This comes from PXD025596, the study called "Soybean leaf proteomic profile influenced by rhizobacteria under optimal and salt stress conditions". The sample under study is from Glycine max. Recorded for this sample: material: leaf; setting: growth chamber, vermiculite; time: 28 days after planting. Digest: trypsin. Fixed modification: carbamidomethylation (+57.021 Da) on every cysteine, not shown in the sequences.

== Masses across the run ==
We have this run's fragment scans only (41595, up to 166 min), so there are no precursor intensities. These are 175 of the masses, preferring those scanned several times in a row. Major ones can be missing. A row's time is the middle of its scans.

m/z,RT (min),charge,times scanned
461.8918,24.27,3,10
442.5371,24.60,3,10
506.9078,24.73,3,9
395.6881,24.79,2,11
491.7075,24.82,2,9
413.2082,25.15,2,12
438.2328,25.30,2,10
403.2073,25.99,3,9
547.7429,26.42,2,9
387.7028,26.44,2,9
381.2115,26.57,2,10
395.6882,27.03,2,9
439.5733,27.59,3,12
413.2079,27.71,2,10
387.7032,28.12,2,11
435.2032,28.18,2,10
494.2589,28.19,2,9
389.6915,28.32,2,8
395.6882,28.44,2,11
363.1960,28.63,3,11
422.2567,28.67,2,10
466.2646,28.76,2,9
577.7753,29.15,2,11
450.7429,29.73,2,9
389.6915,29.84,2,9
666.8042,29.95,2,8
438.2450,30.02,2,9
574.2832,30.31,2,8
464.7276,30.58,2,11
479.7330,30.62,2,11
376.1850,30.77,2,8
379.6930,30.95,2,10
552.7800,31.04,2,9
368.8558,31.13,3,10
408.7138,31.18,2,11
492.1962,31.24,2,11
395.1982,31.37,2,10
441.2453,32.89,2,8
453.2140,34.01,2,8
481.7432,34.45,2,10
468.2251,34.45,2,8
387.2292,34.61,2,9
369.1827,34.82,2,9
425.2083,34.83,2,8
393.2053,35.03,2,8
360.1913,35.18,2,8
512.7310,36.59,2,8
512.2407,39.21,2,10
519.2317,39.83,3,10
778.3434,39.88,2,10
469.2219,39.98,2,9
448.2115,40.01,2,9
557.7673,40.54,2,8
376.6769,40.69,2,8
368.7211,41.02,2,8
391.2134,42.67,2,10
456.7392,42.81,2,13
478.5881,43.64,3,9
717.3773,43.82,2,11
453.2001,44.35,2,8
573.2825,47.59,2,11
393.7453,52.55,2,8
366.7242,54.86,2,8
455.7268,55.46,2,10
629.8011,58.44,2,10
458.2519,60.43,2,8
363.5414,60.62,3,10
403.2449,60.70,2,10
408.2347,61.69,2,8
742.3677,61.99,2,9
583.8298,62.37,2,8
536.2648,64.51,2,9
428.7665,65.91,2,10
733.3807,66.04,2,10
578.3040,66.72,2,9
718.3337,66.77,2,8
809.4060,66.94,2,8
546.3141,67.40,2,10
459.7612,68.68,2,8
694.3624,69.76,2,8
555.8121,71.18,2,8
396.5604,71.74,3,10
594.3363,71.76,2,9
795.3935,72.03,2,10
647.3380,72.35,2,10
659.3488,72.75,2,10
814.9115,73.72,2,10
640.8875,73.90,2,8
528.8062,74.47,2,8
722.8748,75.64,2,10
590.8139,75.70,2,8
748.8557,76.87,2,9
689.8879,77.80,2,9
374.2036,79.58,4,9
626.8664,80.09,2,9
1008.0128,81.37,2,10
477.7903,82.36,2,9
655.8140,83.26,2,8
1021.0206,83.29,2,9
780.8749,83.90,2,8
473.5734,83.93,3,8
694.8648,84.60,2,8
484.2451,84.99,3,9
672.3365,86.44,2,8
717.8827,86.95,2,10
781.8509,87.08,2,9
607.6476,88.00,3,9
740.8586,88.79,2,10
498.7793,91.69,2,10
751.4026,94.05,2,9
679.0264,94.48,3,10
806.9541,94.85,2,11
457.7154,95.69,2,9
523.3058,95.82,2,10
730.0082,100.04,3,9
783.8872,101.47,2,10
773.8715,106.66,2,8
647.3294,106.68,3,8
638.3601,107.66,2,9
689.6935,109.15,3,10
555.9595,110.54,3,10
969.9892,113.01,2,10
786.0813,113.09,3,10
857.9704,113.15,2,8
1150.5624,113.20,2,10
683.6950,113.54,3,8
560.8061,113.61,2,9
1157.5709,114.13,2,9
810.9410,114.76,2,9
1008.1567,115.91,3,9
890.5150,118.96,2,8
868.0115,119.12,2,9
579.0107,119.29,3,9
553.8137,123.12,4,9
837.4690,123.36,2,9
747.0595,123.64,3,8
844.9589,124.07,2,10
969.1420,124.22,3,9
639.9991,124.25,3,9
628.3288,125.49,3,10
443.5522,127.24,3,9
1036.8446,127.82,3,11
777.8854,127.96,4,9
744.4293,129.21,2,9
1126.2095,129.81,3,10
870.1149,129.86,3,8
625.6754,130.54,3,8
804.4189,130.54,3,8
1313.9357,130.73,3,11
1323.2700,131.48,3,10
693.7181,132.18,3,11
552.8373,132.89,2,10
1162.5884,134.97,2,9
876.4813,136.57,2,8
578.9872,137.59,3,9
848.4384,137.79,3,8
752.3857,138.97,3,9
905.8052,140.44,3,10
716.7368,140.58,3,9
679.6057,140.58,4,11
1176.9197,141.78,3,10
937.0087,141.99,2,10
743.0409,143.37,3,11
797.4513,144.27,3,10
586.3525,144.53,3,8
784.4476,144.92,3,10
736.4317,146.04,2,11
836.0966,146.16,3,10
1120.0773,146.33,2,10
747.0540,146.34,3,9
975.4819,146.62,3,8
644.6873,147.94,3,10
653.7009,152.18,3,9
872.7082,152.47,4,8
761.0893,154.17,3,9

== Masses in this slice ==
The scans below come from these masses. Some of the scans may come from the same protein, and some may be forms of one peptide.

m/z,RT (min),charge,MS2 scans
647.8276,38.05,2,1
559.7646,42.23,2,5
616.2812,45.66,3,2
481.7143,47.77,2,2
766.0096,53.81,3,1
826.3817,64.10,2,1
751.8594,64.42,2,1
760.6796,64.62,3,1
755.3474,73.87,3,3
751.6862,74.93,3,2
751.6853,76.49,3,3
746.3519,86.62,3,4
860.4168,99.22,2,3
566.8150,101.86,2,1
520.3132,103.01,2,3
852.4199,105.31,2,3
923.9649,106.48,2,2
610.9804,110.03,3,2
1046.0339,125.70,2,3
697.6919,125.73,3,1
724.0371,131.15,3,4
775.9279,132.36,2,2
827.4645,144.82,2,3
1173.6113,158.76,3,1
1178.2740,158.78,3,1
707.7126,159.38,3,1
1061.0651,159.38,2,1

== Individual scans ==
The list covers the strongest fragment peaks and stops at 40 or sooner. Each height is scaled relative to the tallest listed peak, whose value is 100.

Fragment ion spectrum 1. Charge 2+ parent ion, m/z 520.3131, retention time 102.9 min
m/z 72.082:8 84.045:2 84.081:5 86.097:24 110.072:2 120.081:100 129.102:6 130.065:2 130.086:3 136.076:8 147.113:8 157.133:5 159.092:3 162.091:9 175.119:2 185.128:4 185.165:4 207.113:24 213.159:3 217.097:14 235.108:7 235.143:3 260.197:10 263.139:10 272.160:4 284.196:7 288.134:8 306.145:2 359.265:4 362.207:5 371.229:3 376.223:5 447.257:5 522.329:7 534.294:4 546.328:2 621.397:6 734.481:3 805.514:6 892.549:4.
Sequences that fit:
* FSAIVYVLK [firm]
Protein: Elongation factor Tu, chloroplastic (TUFA, Q43467) (or a close relative)
Peak labels:
72.082: Imm-V
84.081: Imm-K-NH3
86.097: Imm-L/I
120.081: Imm-F
129.102: y1-H2O+
130.086: y1-NH3+
136.076: Imm-Y
147.113: y1+
157.133: int. AI-CO
185.128: int. AI
185.165: int. IV-CO
207.113: a2+
213.159: int. IV
217.097: b2-H2O+
235.108: b2+
235.143: int. VY-CO
260.197: y2+
263.139: int. VY
272.160: int. SAI
284.196: int. AIV
288.134: b3-H2O+
306.145: b3+
359.265: y3+
362.207: int. VYV
371.229: int. SAIV
376.223: int. IVY
447.257: int. AIVY
522.329: y4+
621.397: y5+
734.481: y6+
805.514: y7+
892.549: y8+

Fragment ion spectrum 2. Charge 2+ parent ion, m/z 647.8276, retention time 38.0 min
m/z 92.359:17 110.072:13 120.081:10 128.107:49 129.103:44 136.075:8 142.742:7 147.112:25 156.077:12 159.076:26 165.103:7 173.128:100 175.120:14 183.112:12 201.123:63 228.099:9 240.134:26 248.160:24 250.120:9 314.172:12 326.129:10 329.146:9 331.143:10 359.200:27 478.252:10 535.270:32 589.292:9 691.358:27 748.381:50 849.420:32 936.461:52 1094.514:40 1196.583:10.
Sequences that fit:
* VTGTSTGGVGTETK [firm]
Protein: Low-temperature-induced 65 kDa protein (LOC100791989, I1NGT2)
Peak labels:
129.103: y1-H2O+
147.112: y1+
159.076: int. TG
173.128: a2+
183.112: b2-H2O+
201.123: b2+
240.134: b3-H2O+
248.160: y2+
478.252: y4+
535.270: y5+
589.292: y13-H2O++
691.358: y7+
748.381: y8+
849.420: y9+
936.461: y10+
1094.514: y12+

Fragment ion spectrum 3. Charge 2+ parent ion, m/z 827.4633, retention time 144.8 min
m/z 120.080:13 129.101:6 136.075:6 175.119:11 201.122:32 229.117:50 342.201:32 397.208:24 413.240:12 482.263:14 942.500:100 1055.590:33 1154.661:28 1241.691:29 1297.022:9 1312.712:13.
Sequences that fit:
* DLLASVIPLEEWIR [firm]
Protein: C2 NT-type domain-containing protein (LOC100785837, I1K5F5)
Peak labels:
175.119: y1+
201.122: a2+
229.117: b2+
342.201: b3+
413.240: b4+
482.263: b5-H2O+
942.500: y7+
1055.590: y8+
1154.661: y9+
1241.691: y10+
1312.712: y11+

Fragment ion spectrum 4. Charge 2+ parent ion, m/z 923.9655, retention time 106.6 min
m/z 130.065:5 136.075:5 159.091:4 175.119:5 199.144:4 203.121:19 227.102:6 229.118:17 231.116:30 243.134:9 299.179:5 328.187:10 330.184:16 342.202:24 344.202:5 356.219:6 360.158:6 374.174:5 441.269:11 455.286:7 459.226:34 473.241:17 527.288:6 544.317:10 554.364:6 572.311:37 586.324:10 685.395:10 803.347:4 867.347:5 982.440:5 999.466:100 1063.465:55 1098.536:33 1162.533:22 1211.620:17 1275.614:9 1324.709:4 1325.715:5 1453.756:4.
Sequences that fit:
* MVVELIVPVACEQGM[Oxidation]R [firm]
Protein: Elongation factor Tu, chloroplastic (TUFA, Q43467)
Peak labels:
175.119: y1+
199.144: int. VV
203.121: a2+
229.118: int. VE
231.116: b2+
243.134: int. EL
328.187: int. VVE
330.184: b3+
342.202: int. VEL
356.219: int. ELI
441.269: int. VVEL
455.286: int. VELI
459.226: b4+
544.317: a5+
572.311: b5+
685.395: b6+
803.347: y7-CH4SO+
867.347: y7+
999.466: y9-CH4SO+
1063.465: y9+
1098.536: y10-CH4SO+
1162.533: y10+
1211.620: y11-CH4SO+
1275.614: y11+
1324.709: y12-CH4SO+
1325.715: y12-CH4SO+ 13C

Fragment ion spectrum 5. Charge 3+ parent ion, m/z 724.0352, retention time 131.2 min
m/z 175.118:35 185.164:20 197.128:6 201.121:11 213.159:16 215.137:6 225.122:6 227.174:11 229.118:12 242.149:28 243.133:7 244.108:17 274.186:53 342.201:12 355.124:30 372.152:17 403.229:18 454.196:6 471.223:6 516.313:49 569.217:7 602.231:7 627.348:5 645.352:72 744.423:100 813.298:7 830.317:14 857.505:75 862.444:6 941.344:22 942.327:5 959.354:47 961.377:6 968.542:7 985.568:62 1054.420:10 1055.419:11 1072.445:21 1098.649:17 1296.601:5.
Sequences that fit:
* QDQVDDEELLQLVELEVR [tentative]
* QDQVDDEELLQLVEIEVR [tentative]
Protein: Elongation factor Tu, chloroplastic (TUFA, Q43467) (or a close relative)
Peak labels, assuming the first:
175.118: y1+
185.164: int. LV-CO
201.121: int. VE-CO
213.159: int. LV
215.137: int. EL-CO
225.122: int. EL-H2O
227.174: int. LL
229.118: int. VE
242.149: int. LQ
243.133: int. EL
274.186: y2+
342.201: int. LVE
355.124: b3-NH3+
372.152: b3+
403.229: y3+
454.196: b4-NH3+
471.223: b4+
516.313: y4+
569.217: b5-NH3+
627.348: y5-H2O+
645.352: y5+
744.423: y6+
813.298: b7-NH3+
830.317: b7+
857.505: y7+
941.344: b8-H2O+
942.327: b8-NH3+
959.354: b8+
968.542: y8-NH3+
985.568: y8+
1054.420: b9-H2O+
1055.419: b9-NH3+
1072.445: b9+
1098.649: y9+

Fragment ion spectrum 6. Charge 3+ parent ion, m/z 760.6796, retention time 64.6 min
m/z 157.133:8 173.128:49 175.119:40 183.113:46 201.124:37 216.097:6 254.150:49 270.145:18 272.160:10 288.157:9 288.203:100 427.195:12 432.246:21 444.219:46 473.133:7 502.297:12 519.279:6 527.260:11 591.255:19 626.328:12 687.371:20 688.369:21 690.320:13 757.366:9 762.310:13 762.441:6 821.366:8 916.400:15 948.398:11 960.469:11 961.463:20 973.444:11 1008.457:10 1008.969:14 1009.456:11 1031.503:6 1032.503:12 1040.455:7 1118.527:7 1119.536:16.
Sequences that fit:
* VTAITNDRDEESQMVM[Oxidation]PGDR [good]
Protein: a variant or close relative of Elongation factor Tu, chloroplastic (TUFA, Q43467)
Peak labels:
173.128: a2+
175.119: y1+
183.113: b2-H2O+
201.124: b2+
216.097: int. TN
254.150: b3-H2O+
272.160: b3+
427.195: y4-NH3+
444.219: y4+
527.260: y5-CH4SO+
591.255: y5+
626.328: y6-CH4SO+
690.320: y6+
757.366: y7-CH4SO+
821.366: y7+
916.400: y16-CH4SO++
948.398: y16++
1008.457: y18-CH4SO++
1040.455: y18++
Further peaks fit a co-eluting peptide: SLSLSAGSEPASPTSK [z=2] - b3+ 288.157, y4+ 432.246, y5+ 519.279, y7+ 687.371, y10+ 960.469, y11+ 1031.503, y12+ 1118.527

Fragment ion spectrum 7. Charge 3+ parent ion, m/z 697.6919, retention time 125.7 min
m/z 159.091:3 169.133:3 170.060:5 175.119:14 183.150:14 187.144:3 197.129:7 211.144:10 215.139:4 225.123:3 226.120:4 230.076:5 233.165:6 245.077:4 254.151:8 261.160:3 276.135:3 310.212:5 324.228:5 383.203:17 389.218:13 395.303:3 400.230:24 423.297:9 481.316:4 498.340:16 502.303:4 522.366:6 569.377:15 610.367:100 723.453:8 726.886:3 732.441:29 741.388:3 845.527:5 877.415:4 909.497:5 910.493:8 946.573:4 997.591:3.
Sequences that fit:
* IFQLMDEVDNYIPIPQR [firm]
Protein: Elongation factor Tu, chloroplastic (TUFA, Q43467)
Peak labels:
175.119: y1+
183.150: int. IP-CO
211.144: int. IP
226.120: int. PQ
230.076: int. DN
233.165: a2+
245.077: int. DE
261.160: b2+
276.135: int. FQ
324.228: int. IPI
383.203: y3-NH3+
389.218: b3+
400.230: y3+
502.303: b4+
610.367: y5+
723.453: y6+
877.415: b7+
Further peaks fit a co-eluting peptide: VPIIVTGNDFSTLYAPLIR [z=3] - b2+ 197.129, b3+ 310.212, b4+ 423.297, y4+ 498.340, b5+ 522.366, y5+ 569.377, y6+ 732.441, y7+ 845.527, y8+ 946.573

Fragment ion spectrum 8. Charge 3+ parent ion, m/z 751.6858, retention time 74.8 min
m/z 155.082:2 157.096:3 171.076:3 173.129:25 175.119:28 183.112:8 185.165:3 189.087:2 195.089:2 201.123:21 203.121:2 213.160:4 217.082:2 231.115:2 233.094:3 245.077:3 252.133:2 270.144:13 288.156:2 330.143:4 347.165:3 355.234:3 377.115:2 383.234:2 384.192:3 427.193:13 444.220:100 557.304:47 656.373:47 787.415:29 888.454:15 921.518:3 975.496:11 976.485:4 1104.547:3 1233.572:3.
Sequences that fit:
* VTSIM[Oxidation]NDKDEESTMVLPGDR [firm]
Protein: Elongation factor Tu, chloroplastic (TUFA, Q43467)
Peak labels:
155.082: int. PG
171.076: int. TS-H2O
173.129: a2+
175.119: y1+
183.112: b2-H2O+
185.165: int. VL-CO
189.087: int. TS
201.123: b2+
203.121: int. MV-CO
213.160: int. VL
217.082: int. ES
231.115: int. MV
233.094: int. TM
245.077: int. DE
270.144: b3-H2O+
288.156: b3+
330.143: y3-NH3+
347.165: y3+
377.115: int. M[Oxidation]ND
383.234: b4-H2O+
427.193: y4-NH3+
444.220: y4+
557.304: y5+
656.373: y6+
787.415: y7+
888.454: y8+
975.496: y9+
1104.547: y10+
1233.572: y11+

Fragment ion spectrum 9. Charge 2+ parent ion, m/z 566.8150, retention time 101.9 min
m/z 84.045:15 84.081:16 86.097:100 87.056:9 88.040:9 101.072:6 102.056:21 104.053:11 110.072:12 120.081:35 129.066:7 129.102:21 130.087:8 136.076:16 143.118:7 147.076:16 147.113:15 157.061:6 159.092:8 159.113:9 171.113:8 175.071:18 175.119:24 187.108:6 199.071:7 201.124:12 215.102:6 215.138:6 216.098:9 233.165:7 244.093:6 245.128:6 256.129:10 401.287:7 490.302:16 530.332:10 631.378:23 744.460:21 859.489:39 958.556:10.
Sequences that fit:
* SSVDLTELIR [firm]
Protein: C2 NT-type domain-containing protein (LOC100785837, I1K5F5)
Peak labels:
84.045: Imm-E-H2O
86.097: Imm-L/I
88.040: Imm-D
102.056: Imm-E
147.076: a2+
157.061: b2-H2O+
159.113: int. SV-CO
175.071: b2+
175.119: y1+
187.108: int. SV
215.102: int. VD
215.138: int. LT
256.129: b3-H2O+
401.287: y3+
530.332: y4+
631.378: y5+
744.460: y6+
859.489: y7+
958.556: y8+

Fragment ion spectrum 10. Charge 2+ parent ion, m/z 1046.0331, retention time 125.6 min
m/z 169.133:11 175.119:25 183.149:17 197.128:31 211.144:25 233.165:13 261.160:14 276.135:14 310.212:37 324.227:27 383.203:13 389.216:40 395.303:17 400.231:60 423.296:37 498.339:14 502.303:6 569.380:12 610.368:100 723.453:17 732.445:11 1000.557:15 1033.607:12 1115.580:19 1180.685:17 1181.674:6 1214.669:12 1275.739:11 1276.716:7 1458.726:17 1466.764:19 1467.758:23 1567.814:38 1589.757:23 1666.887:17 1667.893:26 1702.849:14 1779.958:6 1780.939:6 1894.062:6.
Same neutral mass as scan 7, in a different charge state and at about the same time. Shared peaks include scan 7's b2+, b3+, b4+, y1+, y3+, y5+ and y6+.
Sequences that fit:
* IFQLMDEVDNYIPIPQR [firm]
Protein: Elongation factor Tu, chloroplastic (TUFA, Q43467)
Peak labels:
175.119: y1+
183.149: int. IP-CO
211.144: int. IP
233.165: a2+
261.160: b2+
276.135: int. FQ
324.227: int. IPI
383.203: y3-NH3+
389.216: b3+
400.231: y3+
502.303: b4+
610.368: y5+
723.453: y6+
1000.557: y8+
1115.580: y9+
1458.726: y12+
1589.757: y13+
1702.849: y14+
Further peaks fit a co-eluting peptide: VPIIVTGNDFSTLYAPLIR [z=2] - b2+ 197.128, b3+ 310.212, b4+ 423.296, y4+ 498.339, y5+ 569.380, y6+ 732.445, y9+ 1033.607, y13+ 1466.764, y14+ 1567.814, y15+ 1666.887, y16+ 1779.958

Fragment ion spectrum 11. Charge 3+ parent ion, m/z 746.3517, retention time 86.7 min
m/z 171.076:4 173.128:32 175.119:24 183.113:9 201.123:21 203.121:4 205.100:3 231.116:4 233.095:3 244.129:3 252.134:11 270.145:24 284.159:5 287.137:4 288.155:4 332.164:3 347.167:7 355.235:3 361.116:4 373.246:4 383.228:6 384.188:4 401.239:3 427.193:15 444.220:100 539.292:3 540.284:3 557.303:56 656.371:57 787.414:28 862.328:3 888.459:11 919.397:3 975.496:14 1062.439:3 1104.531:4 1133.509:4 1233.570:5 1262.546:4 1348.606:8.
Relative to scan 8, the neutral mass is about 16.00 Da lighter. Recurring here: that scan's y4+, y5+, y6+, y7+, y8+, y9+, y10+ and y11+.
Sequences that fit:
* VTSIMNDKDEESTMVLPGDR [firm]
Protein: Elongation factor Tu, chloroplastic (TUFA, Q43467)
Peak labels:
173.128: a2+
175.119: y1+
183.113: b2-H2O+
201.123: b2+
203.121: int. MV-CO
205.100: int. TM-CO
231.116: int. MV
233.095: int. TM
244.129: int. DK
270.145: b3-H2O+
288.155: b3+
332.164: int. SIM
347.167: y3+
361.116: int. MND
373.246: a4+
383.228: b4-H2O+
401.239: b4+
427.193: y4-NH3+
444.220: y4+
539.292: y5-H2O+
557.303: y5+
656.371: y6+
787.414: y7+
888.459: y8+
975.496: y9+
1104.531: y10+
1133.509: b10+
1233.570: y11+
1262.546: b11+
1348.606: y12+

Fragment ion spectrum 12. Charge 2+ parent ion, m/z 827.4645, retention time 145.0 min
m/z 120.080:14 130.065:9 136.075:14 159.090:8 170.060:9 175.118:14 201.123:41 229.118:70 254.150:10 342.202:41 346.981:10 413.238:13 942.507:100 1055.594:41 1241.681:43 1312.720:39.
The same precursor as scan 3 and at about the same time. Recurring here: that scan's b2+, b3+, b4+, y1+, y7+, y8+, y10+ and y11+.
Sequences that fit:
* DLLASVIPLEEWIR [good]
Protein: C2 NT-type domain-containing protein (LOC100785837, I1K5F5)
Peak labels:
159.090: Imm-W
175.118: y1+
201.123: a2+
229.118: b2+
342.202: b3+
413.238: b4+
942.507: y7+
1055.594: y8+
1241.681: y10+
1312.720: y11+

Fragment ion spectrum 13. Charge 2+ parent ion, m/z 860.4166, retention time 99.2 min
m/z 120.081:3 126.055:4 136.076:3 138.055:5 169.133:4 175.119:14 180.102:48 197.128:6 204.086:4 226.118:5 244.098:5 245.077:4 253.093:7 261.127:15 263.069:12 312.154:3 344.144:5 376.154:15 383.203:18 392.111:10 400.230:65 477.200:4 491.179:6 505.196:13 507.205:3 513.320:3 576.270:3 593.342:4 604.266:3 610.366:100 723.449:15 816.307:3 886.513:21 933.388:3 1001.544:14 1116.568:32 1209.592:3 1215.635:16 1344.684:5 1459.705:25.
Sequences that fit:
* LM[Oxidation]DEVDDYIPIPQR [firm]
Protein: Elongation factor Tu, chloroplastic (TUFA, Q43467) (or a close relative)
Peak labels:
136.076: Imm-Y
175.119: y1+
197.128: b2-CH4SO+
226.118: int. PQ
245.077: int. DE
261.127: b2+
263.069: int. M[Oxidation]D
312.154: b3-CH4SO+
344.144: int. DEV
376.154: b3+
383.203: y3-NH3+
392.111: int. M[Oxidation]DE
400.230: y3+
477.200: a4+
491.179: int. M[Oxidation]DEV
505.196: b4+
507.205: int. DDYI
576.270: a5+
593.342: y5-NH3+
604.266: b5+
610.366: y5+
723.449: y6+
816.307: b7-H2O+
886.513: y7+
933.388: b8-CH4SO+
1001.544: y8+
1116.568: y9+
1215.635: y10+
1344.684: y11+
1459.705: y12+

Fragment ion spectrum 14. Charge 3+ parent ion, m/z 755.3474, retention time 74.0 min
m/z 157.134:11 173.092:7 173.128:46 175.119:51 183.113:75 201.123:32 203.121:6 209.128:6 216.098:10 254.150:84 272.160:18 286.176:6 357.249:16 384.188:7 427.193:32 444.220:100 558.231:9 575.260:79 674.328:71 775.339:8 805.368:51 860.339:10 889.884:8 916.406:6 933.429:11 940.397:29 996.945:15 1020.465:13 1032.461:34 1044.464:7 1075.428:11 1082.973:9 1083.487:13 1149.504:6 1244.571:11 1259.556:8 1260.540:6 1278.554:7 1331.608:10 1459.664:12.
Against scan 6, this peptide measures about 16.00 Da lighter. Recurring here: scan 6's b2+, b3+, y1+ and y4+. Shifted by that mass, divided by the ion's charge: that scan's y5+ to 575.260, y6+ to 674.328, y7+ to 805.368, y16++ to 940.397, y18++ to 1032.461.
Sequences that fit:
* VTAITNDRDEESQMVMPGDR [firm]
Protein: a variant or close relative of Elongation factor Tu, chloroplastic (TUFA, Q43467)
Peak labels:
173.092: int. TA
173.128: a2+
175.119: y1+
183.113: b2-H2O+
201.123: b2+
216.098: int. TN
254.150: b3-H2O+
272.160: b3+
286.176: int. TAI
427.193: y4-NH3+
444.220: y4+
558.231: y5-NH3+
575.260: y5+
674.328: y6+
775.339: y13++
805.368: y7+
916.406: y8-NH3+
933.429: y8+
940.397: y16++
996.945: y17++
1020.465: y9+
1032.461: y18++
1082.973: y19++
1149.504: y10+
1244.571: b11+
1260.540: y11-H2O+
1278.554: y11+
1331.608: b12+
1459.664: b13+

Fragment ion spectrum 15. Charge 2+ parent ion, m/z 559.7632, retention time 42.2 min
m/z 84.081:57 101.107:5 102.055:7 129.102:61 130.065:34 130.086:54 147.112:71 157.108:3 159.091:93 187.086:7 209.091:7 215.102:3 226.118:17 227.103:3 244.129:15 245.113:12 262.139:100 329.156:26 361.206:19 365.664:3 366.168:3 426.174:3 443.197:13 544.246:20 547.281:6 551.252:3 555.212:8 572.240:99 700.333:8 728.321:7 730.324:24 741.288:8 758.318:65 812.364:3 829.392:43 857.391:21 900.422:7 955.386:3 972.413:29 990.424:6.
Sequences that fit:
* RGDNEWVDK [firm]
Protein: Elongation factor Tu, chloroplastic (TUFA, Q43467)
Peak labels:
84.081: Imm-K-NH3
101.107: Imm-K
102.055: Imm-E
129.102: y1-H2O+
130.086: y1-NH3+
147.112: y1+
159.091: Imm-W
215.102: int. VD
244.129: y2-H2O+
245.113: y2-NH3+
262.139: y2+
329.156: b3+
361.206: y3+
426.174: b4-NH3+
443.197: b4+
544.246: a5+
547.281: y4+
551.252: parent-NH3++
555.212: b5-NH3+
572.240: b5+
730.324: a6+
741.288: b6-NH3+
758.318: b6+
829.392: a7+
857.391: b7+
955.386: b8-NH3+
972.413: b8+

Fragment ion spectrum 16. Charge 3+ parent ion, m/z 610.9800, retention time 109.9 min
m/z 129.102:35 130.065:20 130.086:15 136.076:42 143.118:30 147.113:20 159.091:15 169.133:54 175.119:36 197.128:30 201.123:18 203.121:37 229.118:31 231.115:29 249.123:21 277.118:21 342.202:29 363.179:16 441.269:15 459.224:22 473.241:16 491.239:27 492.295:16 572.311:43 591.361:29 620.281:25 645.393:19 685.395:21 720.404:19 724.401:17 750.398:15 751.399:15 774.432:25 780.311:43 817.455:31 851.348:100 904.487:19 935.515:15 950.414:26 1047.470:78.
Against scan 4, this peptide measures about 16.00 Da lighter. Recurring here: scan 4's b2+, b4+, b5+, b6+ and y1+. Shifted by that mass: scan 4's y7+ to 851.348, y9+ to 1047.470.
Sequences that fit:
* MVVELIVPVACEQGMR [firm]
Protein: Elongation factor Tu, chloroplastic (TUFA, Q43467)
Peak labels:
169.133: int. VP-CO
175.119: y1+
197.128: int. VP
201.123: int. VE-CO
203.121: a2+
229.118: int. VE
231.115: b2+
342.202: int. VEL
363.179: y3+
441.269: int. VVEL
459.224: b4+
491.239: y4+
572.311: b5+
620.281: y5+
685.395: b6+
780.311: y6+
851.348: y7+
950.414: y8+
1047.470: y9+

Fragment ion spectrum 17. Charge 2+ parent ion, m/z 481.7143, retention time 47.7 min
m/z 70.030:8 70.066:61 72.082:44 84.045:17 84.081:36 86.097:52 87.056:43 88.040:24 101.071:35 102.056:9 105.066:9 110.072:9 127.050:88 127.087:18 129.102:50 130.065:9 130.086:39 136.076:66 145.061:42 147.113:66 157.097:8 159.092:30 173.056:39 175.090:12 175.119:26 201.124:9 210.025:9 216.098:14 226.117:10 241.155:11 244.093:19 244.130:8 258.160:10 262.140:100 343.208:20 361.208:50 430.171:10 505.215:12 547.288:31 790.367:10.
Relative to scan 15, the neutral mass is about 156.10 Da lighter. Recurring here: that scan's y1+, y2+, y3+ and y4+. Moved by the same mass: that scan's b3+ to 173.056 (b2+ here).
Sequences that fit:
* GDNEWVDK [firm]
Protein: Elongation factor Tu, chloroplastic (TUFA, Q43467)
Peak labels:
72.082: Imm-V
84.045: Imm-E-H2O
84.081: Imm-K-NH3
87.056: Imm-N
88.040: Imm-D
102.056: Imm-E
129.102: y1-H2O+
130.086: y1-NH3+
145.061: a2+
147.113: y1+
159.092: Imm-W
173.056: b2+
244.130: y2-H2O+
262.140: y2+
361.208: y3+
430.171: int. NEW
547.288: y4+
790.367: y6+

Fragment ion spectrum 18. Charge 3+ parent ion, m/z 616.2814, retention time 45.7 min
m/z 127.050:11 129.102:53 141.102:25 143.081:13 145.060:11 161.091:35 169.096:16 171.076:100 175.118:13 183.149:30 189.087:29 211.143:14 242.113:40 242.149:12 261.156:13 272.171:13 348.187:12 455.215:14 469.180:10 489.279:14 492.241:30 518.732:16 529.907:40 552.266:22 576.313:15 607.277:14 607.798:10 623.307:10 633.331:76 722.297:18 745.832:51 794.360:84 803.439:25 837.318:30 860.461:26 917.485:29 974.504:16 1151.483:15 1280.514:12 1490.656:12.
Sequences that fit:
* TSAPPIEDAKDDDGSSNK [firm]
Protein: C2 NT-type domain-containing protein (LOC100785837, I1K5F5)
Peak labels:
127.050: int. GS-H2O
129.102: y1-H2O+
141.102: int. AP-CO
145.060: int. GS
161.091: a2+
169.096: int. AP
171.076: b2-H2O+
183.149: int. PI-CO
189.087: b2+
211.143: int. PI
242.113: b3-H2O+
261.156: y2+
348.187: y3+
455.215: int. PIED
492.241: y5+
518.732: y10++
529.907: y15+++
552.266: int. PPIED
623.307: int. PPIEDA
722.297: y7+
745.832: y14++
794.360: y15++
837.318: y8+
1151.483: y11+
1280.514: y12+
1490.656: y14+

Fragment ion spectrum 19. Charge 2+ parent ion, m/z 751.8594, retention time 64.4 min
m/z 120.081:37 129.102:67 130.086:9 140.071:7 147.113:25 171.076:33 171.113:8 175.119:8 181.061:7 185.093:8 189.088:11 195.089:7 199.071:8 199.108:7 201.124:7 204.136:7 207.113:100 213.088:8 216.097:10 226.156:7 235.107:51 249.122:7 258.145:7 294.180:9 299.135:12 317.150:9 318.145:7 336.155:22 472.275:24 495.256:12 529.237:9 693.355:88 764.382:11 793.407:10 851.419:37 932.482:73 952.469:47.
Sequences that fit:
* SFTSQTSAPTSNFK [firm]
Protein: C3H1-type domain-containing protein (LOC100818781, C6TA41)
Peak labels:
120.081: Imm-F
129.102: y1-H2O+
130.086: y1-NH3+
147.113: y1+
171.076: int. TS-H2O
171.113: int. PT-CO
189.088: int. TS
199.108: int. PT
207.113: a2+
216.097: int. SQ
235.107: b2+
249.122: int. FT
294.180: y2+
318.145: b3-H2O+
336.155: b3+
495.256: y4+
693.355: y6+
764.382: y7+
851.419: y8+
952.469: y9+

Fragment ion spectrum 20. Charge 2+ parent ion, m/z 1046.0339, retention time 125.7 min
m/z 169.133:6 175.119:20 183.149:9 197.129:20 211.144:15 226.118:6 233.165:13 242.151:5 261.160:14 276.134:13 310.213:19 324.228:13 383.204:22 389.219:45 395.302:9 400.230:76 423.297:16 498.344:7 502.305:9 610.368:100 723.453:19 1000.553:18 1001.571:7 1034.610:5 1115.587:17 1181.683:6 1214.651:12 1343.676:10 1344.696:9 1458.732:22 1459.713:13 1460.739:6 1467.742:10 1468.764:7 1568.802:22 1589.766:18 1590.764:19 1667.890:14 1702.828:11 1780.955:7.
Same neutral mass as scan 7, at another charge and at about the same time. Recurring here: that scan's b2+, b3+, b4+, y1+, y3+, y5+ and y6+.
Sequences that fit:
* IFQLMDEVDNYIPIPQR [firm]
Protein: Elongation factor Tu, chloroplastic (TUFA, Q43467)
Peak labels:
175.119: y1+
183.149: int. IP-CO
211.144: int. IP
226.118: int. PQ
233.165: a2+
242.151: int. QL
261.160: b2+
276.134: int. FQ
324.228: int. IPI
383.204: y3-NH3+
389.219: b3+
400.230: y3+
502.305: b4+
610.368: y5+
723.453: y6+
1000.553: y8+
1115.587: y9+
1214.651: y10+
1458.732: y12+
1589.766: y13+
1590.764: y13+ 13C

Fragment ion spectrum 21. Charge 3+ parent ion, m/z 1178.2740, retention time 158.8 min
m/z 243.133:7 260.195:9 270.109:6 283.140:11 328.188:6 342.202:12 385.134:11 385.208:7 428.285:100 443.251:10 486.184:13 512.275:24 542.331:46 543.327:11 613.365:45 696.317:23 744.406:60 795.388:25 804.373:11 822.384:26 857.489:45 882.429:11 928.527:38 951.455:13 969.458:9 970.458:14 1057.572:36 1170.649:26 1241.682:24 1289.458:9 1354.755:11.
Sequences that fit:
* DLLTSYEFPGDDTPIVSGSALLALEALMANPAIK [good]
Protein: a variant or close relative of Elongation factor Tu, chloroplastic (TUFA, Q43467)
Peak labels:
243.133: int. LE
260.195: y2+
270.109: int. PGD
283.140: int. ANP
342.202: b3+
385.134: int. PGDD
385.208: int. ALEA
428.285: y4+
443.251: b4+
486.184: int. PGDDT
512.275: b5-H2O+
542.331: y5+
613.365: y6+
744.406: y7+
804.373: b7-H2O+
822.384: b7+
857.489: y8+
928.527: y9+
951.455: b8-H2O+
969.458: b8+
1057.572: y10+
1170.649: y11+
1241.682: y12+
1354.755: y13+

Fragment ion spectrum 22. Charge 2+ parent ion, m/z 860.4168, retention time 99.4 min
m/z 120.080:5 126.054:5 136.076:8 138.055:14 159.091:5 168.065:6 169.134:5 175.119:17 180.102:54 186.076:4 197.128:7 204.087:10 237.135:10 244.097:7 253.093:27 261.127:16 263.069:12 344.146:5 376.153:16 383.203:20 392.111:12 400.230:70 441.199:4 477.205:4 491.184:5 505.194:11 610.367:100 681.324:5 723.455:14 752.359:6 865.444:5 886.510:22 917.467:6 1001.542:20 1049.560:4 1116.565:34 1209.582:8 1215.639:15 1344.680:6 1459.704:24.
The same precursor as scan 13 and at about the same time. The peaks in common include scan 13's y5+, y6+, y7+, y8+, y9+, y10+, y11+ and y12+.
Sequences that fit:
* LM[Oxidation]DEVDDYIPIPQR [firm]
Protein: Elongation factor Tu, chloroplastic (TUFA, Q43467) (or a close relative)
Peak labels:
136.076: Imm-Y
175.119: y1+
197.128: b2-CH4SO+
261.127: b2+
263.069: int. M[Oxidation]D
344.146: int. DEV
376.153: b3+
383.203: y3-NH3+
392.111: int. M[Oxidation]DE
400.230: y3+
441.199: b4-CH4SO+
491.184: int. M[Oxidation]DEV
505.194: b4+
610.367: y5+
723.455: y6+
886.510: y7+
1001.542: y8+
1116.565: y9+
1215.639: y10+
1344.680: y11+
1459.704: y12+

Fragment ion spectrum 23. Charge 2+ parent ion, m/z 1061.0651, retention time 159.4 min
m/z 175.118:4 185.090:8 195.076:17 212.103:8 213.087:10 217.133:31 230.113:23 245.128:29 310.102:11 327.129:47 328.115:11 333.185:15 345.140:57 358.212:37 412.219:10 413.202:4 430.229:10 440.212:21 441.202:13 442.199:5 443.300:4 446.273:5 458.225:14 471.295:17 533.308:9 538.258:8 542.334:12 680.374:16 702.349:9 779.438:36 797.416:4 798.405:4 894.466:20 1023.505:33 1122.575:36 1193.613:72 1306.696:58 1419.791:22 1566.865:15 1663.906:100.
Sequences that fit:
* QTDLPFLLAVEDVFSITGR [firm]
Protein: Elongation factor Tu, chloroplastic (TUFA, Q43467)
Peak labels:
175.118: y1+
212.103: b2-H2O+
213.087: b2-NH3+
217.133: int. PF-CO
230.113: b2+
245.128: int. PF
327.129: b3-H2O+
328.115: b3-NH3+
333.185: y3+
345.140: b3+
358.212: int. LPF
430.229: a4+
440.212: b4-H2O+
441.202: b4-NH3+
446.273: y4+
458.225: b4+
471.295: int. LPFL
533.308: y5+
538.258: b5-NH3+
542.334: int. PFLLA
680.374: y6+
702.349: b6+
779.438: y7+
797.416: b7-H2O+
798.405: b7-NH3+
894.466: y8+
1023.505: y9+
1122.575: y10+
1193.613: y11+
1306.696: y12+
1419.791: y13+
1566.865: y14+
1663.906: y15+

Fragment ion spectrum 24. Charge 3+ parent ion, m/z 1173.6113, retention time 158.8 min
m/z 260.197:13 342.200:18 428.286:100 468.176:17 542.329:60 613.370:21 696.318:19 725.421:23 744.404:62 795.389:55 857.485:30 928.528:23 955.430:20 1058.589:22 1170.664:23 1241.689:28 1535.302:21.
Sequences that fit:
* DLLSSYEFPGDDTPIVSGSALLALEALMANPAIK [good]
Protein: Elongation factor Tu, chloroplastic (TUFA, Q43467)
Peak labels:
260.197: y2+
342.200: b3+
428.286: y4+
542.329: y5+
613.370: y6+
725.421: y14-H2O++
744.404: y7+
857.485: y8+
928.528: y9+
955.430: b8+
1170.664: y11+
1241.689: y12+

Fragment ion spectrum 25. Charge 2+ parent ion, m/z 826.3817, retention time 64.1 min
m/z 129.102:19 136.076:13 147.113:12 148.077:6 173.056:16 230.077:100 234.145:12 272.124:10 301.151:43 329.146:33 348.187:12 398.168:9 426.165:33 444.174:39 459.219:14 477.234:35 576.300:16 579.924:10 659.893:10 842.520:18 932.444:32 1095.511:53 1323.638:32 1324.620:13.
Sequences that fit:
* DGGVDIYNNQVENSK [firm]
Protein: C2 NT-type domain-containing protein (LOC100785837, I1K5F5)
Peak labels:
129.102: y1-H2O+
136.076: Imm-Y
147.113: y1+
173.056: b2+
230.077: b3+
234.145: y2+
272.124: int. GVD
301.151: a4+
329.146: b4+
348.187: y3+
426.165: b5-H2O+
444.174: b5+
459.219: y4-H2O+
477.234: y4+
576.300: y5+
932.444: y8+
1095.511: y9+
1323.638: y11+

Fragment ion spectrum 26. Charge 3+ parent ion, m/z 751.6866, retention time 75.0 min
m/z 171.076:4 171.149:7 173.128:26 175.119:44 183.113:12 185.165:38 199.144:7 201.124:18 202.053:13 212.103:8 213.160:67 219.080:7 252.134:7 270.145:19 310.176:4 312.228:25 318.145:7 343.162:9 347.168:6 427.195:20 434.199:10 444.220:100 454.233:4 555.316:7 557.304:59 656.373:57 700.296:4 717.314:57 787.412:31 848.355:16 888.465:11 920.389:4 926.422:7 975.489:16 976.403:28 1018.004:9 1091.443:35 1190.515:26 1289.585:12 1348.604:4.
Same precursor as scan 8 and at about the same time. Recurring here: scan 8's y1+, y3+, y4+, y5+, y6+, y7+, y8+ and y9+.
Sequences that fit:
* VTSIM[Oxidation]NDKDEESTMVLPGDR [firm]
Protein: Elongation factor Tu, chloroplastic (TUFA, Q43467)
Peak labels:
173.128: a2+
175.119: y1+
183.113: b2-H2O+
185.165: int. VL-CO
201.124: b2+
213.160: int. VL
270.145: b3-H2O+
347.168: y3+
427.195: y4-NH3+
444.220: y4+
557.304: y5+
656.373: y6+
787.412: y7+
888.465: y8+
975.489: y9+
1348.604: y12+

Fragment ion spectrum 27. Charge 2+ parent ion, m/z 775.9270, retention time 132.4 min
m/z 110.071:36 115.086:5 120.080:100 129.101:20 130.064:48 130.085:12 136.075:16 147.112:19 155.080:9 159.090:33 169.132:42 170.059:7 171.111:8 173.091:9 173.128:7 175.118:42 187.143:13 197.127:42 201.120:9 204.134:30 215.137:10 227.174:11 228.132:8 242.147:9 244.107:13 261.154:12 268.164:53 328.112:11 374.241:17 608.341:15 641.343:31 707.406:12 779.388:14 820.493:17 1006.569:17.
Sequences that fit:
* LTAMQWLVAYGLGK [firm]
Protein: C2 NT-type domain-containing protein (LOC100785837, I1K5F5)
Peak labels:
129.101: y1-H2O+
130.085: y1-NH3+
136.075: Imm-Y
147.112: y1+
155.080: int. TA-H2O
159.090: Imm-W
171.111: int. VA
173.091: int. TA
187.143: a2+
197.127: b2-H2O+
204.134: y2+
215.137: b2+
228.132: int. GLG
268.164: b3-H2O+
374.241: y4+
608.341: y6+
707.406: y7+
820.493: y8+
1006.569: y9+

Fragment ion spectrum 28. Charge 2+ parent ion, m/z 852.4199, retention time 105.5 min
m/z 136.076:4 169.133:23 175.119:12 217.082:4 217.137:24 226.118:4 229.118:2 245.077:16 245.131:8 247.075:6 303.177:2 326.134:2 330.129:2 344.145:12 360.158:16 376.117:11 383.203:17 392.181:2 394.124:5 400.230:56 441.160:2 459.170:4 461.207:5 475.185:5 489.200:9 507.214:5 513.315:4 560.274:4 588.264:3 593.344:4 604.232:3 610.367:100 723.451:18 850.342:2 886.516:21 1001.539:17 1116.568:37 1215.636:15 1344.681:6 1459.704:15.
Relative to scan 13, this peptide measures about 15.99 Da lighter. The peaks in common include scan 13's y5+, y6+, y7+, y8+, y9+, y10+, y11+ and y12+. Shifted by that mass: scan 13's b2+ to 245.131, b3+ to 360.158, b4+ to 489.200, b5+ to 588.264.
Sequences that fit:
* LMDEVDDYIPIPQR [firm]
Protein: Elongation factor Tu, chloroplastic (TUFA, Q43467) (or a close relative)
Peak labels:
136.076: Imm-Y
175.119: y1+
217.082: int. DE-CO
217.137: a2+
226.118: int. PQ
229.118: int. EV
245.077: int. DE
245.131: b2+
247.075: int. MD
303.177: y2+
326.134: int. DEV-H2O
330.129: int. VDD
344.145: int. DEV
360.158: b3+
376.117: int. MDE
383.203: y3-NH3+
392.181: int. DYI
394.124: int. DDY
400.230: y3+
459.170: int. DEVD
461.207: a4+
475.185: int. MDEV
489.200: b4+
513.315: y4+
560.274: a5+
588.264: b5+
593.344: y5-NH3+
610.367: y5+
723.451: y6+
886.516: y7+
1001.539: y8+
1116.568: y9+
1215.636: y10+
1344.681: y11+
1459.704: y12+

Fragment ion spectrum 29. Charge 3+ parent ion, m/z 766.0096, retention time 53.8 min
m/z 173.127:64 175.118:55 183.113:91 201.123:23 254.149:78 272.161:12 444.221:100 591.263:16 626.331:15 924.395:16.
Compared with scan 6, this peptide measures about 15.99 Da heavier. Shared peaks include that scan's b2+, b3+, y1+, y4+ and y5+.
Sequences that fit:
* VTAITNDRDEESQM[Oxidation]VM[Oxidation]PGDR [good]
Protein: a variant or close relative of Elongation factor Tu, chloroplastic (TUFA, Q43467)
Peak labels:
173.127: a2+
175.118: y1+
183.113: b2-H2O+
201.123: b2+
254.149: b3-H2O+
272.161: b3+
444.221: y4+
591.263: y5+

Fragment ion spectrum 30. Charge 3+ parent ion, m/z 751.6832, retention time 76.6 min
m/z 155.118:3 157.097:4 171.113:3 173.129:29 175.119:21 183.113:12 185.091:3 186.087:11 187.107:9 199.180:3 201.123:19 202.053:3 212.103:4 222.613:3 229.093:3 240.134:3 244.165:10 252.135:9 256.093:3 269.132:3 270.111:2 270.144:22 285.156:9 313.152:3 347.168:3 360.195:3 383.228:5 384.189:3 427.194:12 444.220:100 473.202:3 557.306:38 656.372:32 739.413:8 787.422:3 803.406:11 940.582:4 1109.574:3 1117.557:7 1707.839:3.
The same precursor as scan 8, but 2 min later. A modification may sit on another residue here, which would move the fragments between the two sites. Shared peaks include scan 8's b2+, y1+, y3+, y4+, y5+ and y6+.
Sequences that fit:
* VTSIMNDKDEESTM[Oxidation]VLPGDR [fair]
* VTSIM[Oxidation]NDKDEESTMVLPGDR [speculative]
Protein: Elongation factor Tu, chloroplastic (TUFA, Q43467)
Peak labels, assuming the first:
173.129: a2+
175.119: y1+
183.113: b2-H2O+
201.123: b2+
222.613: y4++
270.144: b3-H2O+
347.168: y3+
360.195: int. M[Oxidation]VL
383.228: b4-H2O+
427.194: y4-NH3+
444.220: y4+
473.202: int. NDKD
557.306: y5+
656.372: y6+
739.413: y7-CH4SO+
803.406: y7+

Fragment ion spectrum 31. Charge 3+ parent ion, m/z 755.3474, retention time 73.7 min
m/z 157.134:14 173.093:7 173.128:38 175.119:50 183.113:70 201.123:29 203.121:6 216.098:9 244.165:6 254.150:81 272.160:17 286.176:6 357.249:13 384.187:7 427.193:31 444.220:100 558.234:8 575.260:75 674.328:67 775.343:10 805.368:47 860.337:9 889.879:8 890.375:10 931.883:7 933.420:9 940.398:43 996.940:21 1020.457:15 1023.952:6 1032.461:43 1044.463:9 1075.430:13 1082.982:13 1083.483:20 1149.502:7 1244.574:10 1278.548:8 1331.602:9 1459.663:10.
The same precursor as scan 14 and at about the same time. Shared peaks include that scan's y9+, y10+, y11+, y13++, y16++, y17++, y18++ and y19++.
Sequences that fit:
* VTAITNDRDEESQMVMPGDR [firm]
Protein: a variant or close relative of Elongation factor Tu, chloroplastic (TUFA, Q43467)
Peak labels:
173.093: int. TA
173.128: a2+
175.119: y1+
183.113: b2-H2O+
201.123: b2+
216.098: int. TN
244.165: a3+
254.150: b3-H2O+
272.160: b3+
286.176: int. TAI
427.193: y4-NH3+
444.220: y4+
558.234: y5-NH3+
575.260: y5+
674.328: y6+
775.343: y13++
805.368: y7+
889.879: y15++
890.375: y15++ 13C
931.883: y16-NH3++
933.420: y8+
940.398: y16++
996.940: y17++
1020.457: y9+
1023.952: y18-NH3++
1032.461: y18++
1082.982: y19++
1083.483: y19++ 13C
1149.502: y10+
1244.574: b11+
1278.548: y11+
1331.602: b12+
1459.663: b13+

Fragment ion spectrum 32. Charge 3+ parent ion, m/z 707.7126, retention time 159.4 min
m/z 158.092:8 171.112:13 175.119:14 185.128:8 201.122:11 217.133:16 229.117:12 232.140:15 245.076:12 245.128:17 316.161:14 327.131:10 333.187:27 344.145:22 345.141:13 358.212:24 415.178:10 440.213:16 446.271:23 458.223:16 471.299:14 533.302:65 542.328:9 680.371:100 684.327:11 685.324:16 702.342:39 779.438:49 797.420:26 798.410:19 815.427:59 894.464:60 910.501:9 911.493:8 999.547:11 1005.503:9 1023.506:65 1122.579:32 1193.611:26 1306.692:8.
Same neutral mass as scan 23, in a different charge state and at about the same time. The peaks in common include that scan's y5+, y6+, y7+, y8+, y9+, y10+, y11+ and y12+.
Sequences that fit:
* QTDLPFLLAVEDVFSITGR [firm]
Protein: Elongation factor Tu, chloroplastic (TUFA, Q43467)
Peak labels:
158.092: y1-NH3+
171.112: int. AV
175.119: y1+
185.128: int. LA
201.122: int. SI
217.133: int. PF-CO
229.117: int. DL
232.140: y2+
245.076: int. ED
245.128: int. PF
316.161: y3-NH3+
327.131: b3-H2O+
333.187: y3+
344.145: int. VED
345.141: b3+
358.212: int. LPF
415.178: int. AVED
440.213: b4-H2O+
446.271: y4+
458.223: b4+
471.299: int. LPFL
533.302: y5+
542.328: int. PFLLA
680.371: y6+
684.327: b6-H2O+
685.324: b6-NH3+
702.342: b6+
779.438: y7+
797.420: b7-H2O+
815.427: b7+
894.464: y8+
910.501: b8-H2O+
911.493: b8-NH3+
999.547: b9+
1005.503: y9-H2O+
1023.506: y9+
1122.579: y10+
1193.611: y11+
1306.692: y12+

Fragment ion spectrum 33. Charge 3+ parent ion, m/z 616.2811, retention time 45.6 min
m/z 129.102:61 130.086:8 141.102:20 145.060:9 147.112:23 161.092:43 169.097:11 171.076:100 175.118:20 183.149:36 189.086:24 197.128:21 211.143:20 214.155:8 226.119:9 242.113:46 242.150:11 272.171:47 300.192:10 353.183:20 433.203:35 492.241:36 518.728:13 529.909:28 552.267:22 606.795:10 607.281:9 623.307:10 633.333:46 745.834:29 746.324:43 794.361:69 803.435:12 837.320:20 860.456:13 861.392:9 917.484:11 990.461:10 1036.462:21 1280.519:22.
The same precursor as scan 18 and at about the same time. Recurring here: scan 18's b2+, y5+, y8+, y10++, y12+, y14++, y15++ and y15+++.
Sequences that fit:
* TSAPPIEDAKDDDGSSNK [good]
Protein: C2 NT-type domain-containing protein (LOC100785837, I1K5F5)
Peak labels:
129.102: y1-H2O+
130.086: y1-NH3+
141.102: int. AP-CO
145.060: int. GS
147.112: y1+
161.092: a2+
169.097: int. AP
171.076: b2-H2O+
183.149: int. PI-CO
189.086: b2+
211.143: int. PI
242.113: b3-H2O+
353.183: int. SAPP
492.241: y5+
518.728: y10++
529.909: y15+++
552.267: int. PPIED
745.834: y14++
794.361: y15++
837.320: y8+
1036.462: y10+
1280.519: y12+

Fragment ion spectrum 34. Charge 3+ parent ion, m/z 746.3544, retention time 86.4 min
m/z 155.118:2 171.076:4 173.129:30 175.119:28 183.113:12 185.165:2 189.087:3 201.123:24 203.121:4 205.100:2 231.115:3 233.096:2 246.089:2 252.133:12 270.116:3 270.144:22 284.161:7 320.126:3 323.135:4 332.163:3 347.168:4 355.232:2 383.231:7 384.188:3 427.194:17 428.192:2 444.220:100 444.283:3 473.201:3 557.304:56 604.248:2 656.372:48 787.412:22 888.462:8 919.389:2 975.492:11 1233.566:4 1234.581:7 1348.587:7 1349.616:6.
Same precursor as scan 11 and at about the same time. The peaks in common include scan 11's y3+, y4+, y5+, y6+, y7+, y8+, y9+ and y11+.
Sequences that fit:
* VTSIMNDKDEESTMVLPGDR [firm]
Protein: Elongation factor Tu, chloroplastic (TUFA, Q43467)
Peak labels:
171.076: int. TS-H2O
173.129: a2+
175.119: y1+
183.113: b2-H2O+
189.087: int. TS
201.123: b2+
203.121: int. MV-CO
205.100: int. TM-CO
231.115: int. MV
233.096: int. TM
246.089: int. MN
270.144: b3-H2O+
320.126: int. STM
332.163: int. SIM
347.168: y3+
383.231: b4-H2O+
427.194: y4-NH3+
444.220: y4+
473.201: int. NDKD
557.304: y5+
656.372: y6+
787.412: y7+
888.462: y8+
975.492: y9+
1233.566: y11+

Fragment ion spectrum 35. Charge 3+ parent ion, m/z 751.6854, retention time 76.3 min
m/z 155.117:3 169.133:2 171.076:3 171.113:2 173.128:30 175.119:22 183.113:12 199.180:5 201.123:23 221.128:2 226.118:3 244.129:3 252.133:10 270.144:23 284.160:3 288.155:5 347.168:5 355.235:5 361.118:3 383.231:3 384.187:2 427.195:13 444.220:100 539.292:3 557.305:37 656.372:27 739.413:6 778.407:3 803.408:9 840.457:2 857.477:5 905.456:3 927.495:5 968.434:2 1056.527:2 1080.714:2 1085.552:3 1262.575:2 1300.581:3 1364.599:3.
Same precursor as scan 8. A modification may sit on another residue here, which would move the fragments between the two sites. Shared peaks include that scan's b2+, b3+, y1+, y3+, y4+, y5+ and y6+.
Sequences that fit:
* VTSIMNDKDEESTM[Oxidation]VLPGDR [firm]
Protein: Elongation factor Tu, chloroplastic (TUFA, Q43467)
Peak labels:
173.128: a2+
175.119: y1+
183.113: b2-H2O+
201.123: b2+
244.129: int. DK
270.144: b3-H2O+
288.155: b3+
347.168: y3+
361.118: int. MND
383.231: b4-H2O+
427.195: y4-NH3+
444.220: y4+
539.292: y5-H2O+
557.305: y5+
656.372: y6+
739.413: y7-CH4SO+
803.408: y7+
840.457: y8-CH4SO+
927.495: y9-CH4SO+
1056.527: y10-CH4SO+
1364.599: y12+

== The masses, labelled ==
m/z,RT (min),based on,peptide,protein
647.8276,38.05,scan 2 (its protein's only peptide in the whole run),VTGTSTGGVGTETK,Low-temperature-induced 65 kDa protein (I1NGT2) (rests on one peptide)
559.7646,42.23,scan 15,RGDNEWVDK,TUFA
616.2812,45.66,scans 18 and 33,TSAPPIEDAKDDDGSSNK,C2 NT-type domain-containing protein (I1K5F5)
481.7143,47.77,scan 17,GDNEWVDK,TUFA
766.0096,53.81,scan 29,VTAITNDRDEESQM[Oxidation]VM[Oxidation]PGDR,a variant or close relative of TUFA
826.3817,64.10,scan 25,DGGVDIYNNQVENSK,C2 NT-type domain-containing protein (I1K5F5)
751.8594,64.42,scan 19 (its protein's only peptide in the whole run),SFTSQTSAPTSNFK,C3H1-type domain-containing protein (C6TA41) (rests on one peptide)
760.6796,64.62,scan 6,VTAITNDRDEESQMVM[Oxidation]PGDR,a variant or close relative of TUFA
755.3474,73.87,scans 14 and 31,VTAITNDRDEESQMVMPGDR,a variant or close relative of TUFA
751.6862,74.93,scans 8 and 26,VTSIM[Oxidation]NDKDEESTMVLPGDR,TUFA
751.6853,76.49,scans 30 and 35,VTSIMNDKDEESTM[Oxidation]VLPGDR,TUFA
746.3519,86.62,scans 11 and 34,VTSIMNDKDEESTMVLPGDR,TUFA
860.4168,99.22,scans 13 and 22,LM[Oxidation]DEVDDYIPIPQR,TUFA (or a close relative)
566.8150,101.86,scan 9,SSVDLTELIR,C2 NT-type domain-containing protein (I1K5F5)
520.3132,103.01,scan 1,FSAIVYVLK,TUFA (or a close relative)
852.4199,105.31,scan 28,LMDEVDDYIPIPQR,TUFA (or a close relative)
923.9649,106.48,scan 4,MVVELIVPVACEQGM[Oxidation]R,TUFA
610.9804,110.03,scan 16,MVVELIVPVACEQGMR,TUFA
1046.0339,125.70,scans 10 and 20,IFQLMDEVDNYIPIPQR,TUFA
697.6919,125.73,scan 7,IFQLMDEVDNYIPIPQR,TUFA
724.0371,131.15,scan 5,QDQVDDEELLQLVELEVR (I or L uncertain),TUFA (or a close relative)
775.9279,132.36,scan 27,LTAMQWLVAYGLGK,C2 NT-type domain-containing protein (I1K5F5)
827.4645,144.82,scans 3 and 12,DLLASVIPLEEWIR,C2 NT-type domain-containing protein (I1K5F5)
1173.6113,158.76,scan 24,DLLSSYEFPGDDTPIVSGSALLALEALMANPAIK,TUFA
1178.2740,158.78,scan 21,DLLTSYEFPGDDTPIVSGSALLALEALMANPAIK,a variant or close relative of TUFA
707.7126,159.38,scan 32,QTDLPFLLAVEDVFSITGR,TUFA
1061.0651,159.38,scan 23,QTDLPFLLAVEDVFSITGR,TUFA

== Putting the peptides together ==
- Scans 1, 4, 5, 6, 7, 8, 10, 11, 13, 14, 15, 16, 17, 20, 21, 22, 23, 24, 26, 28, 29, 30, 31, 32, 34 and 35: 12 peptides of Elongation factor Tu, chloroplastic (TUFA, Q43467) or of its close relatives.
- Scans 3, 9, 12, 18, 25, 27 and 33: 5 peptides of C2 NT-type domain-containing protein (LOC100785837, I1K5F5). These scans cover residues 43-60, 218-227, 269-283, 698-711 and 799-812 of its 855 residues.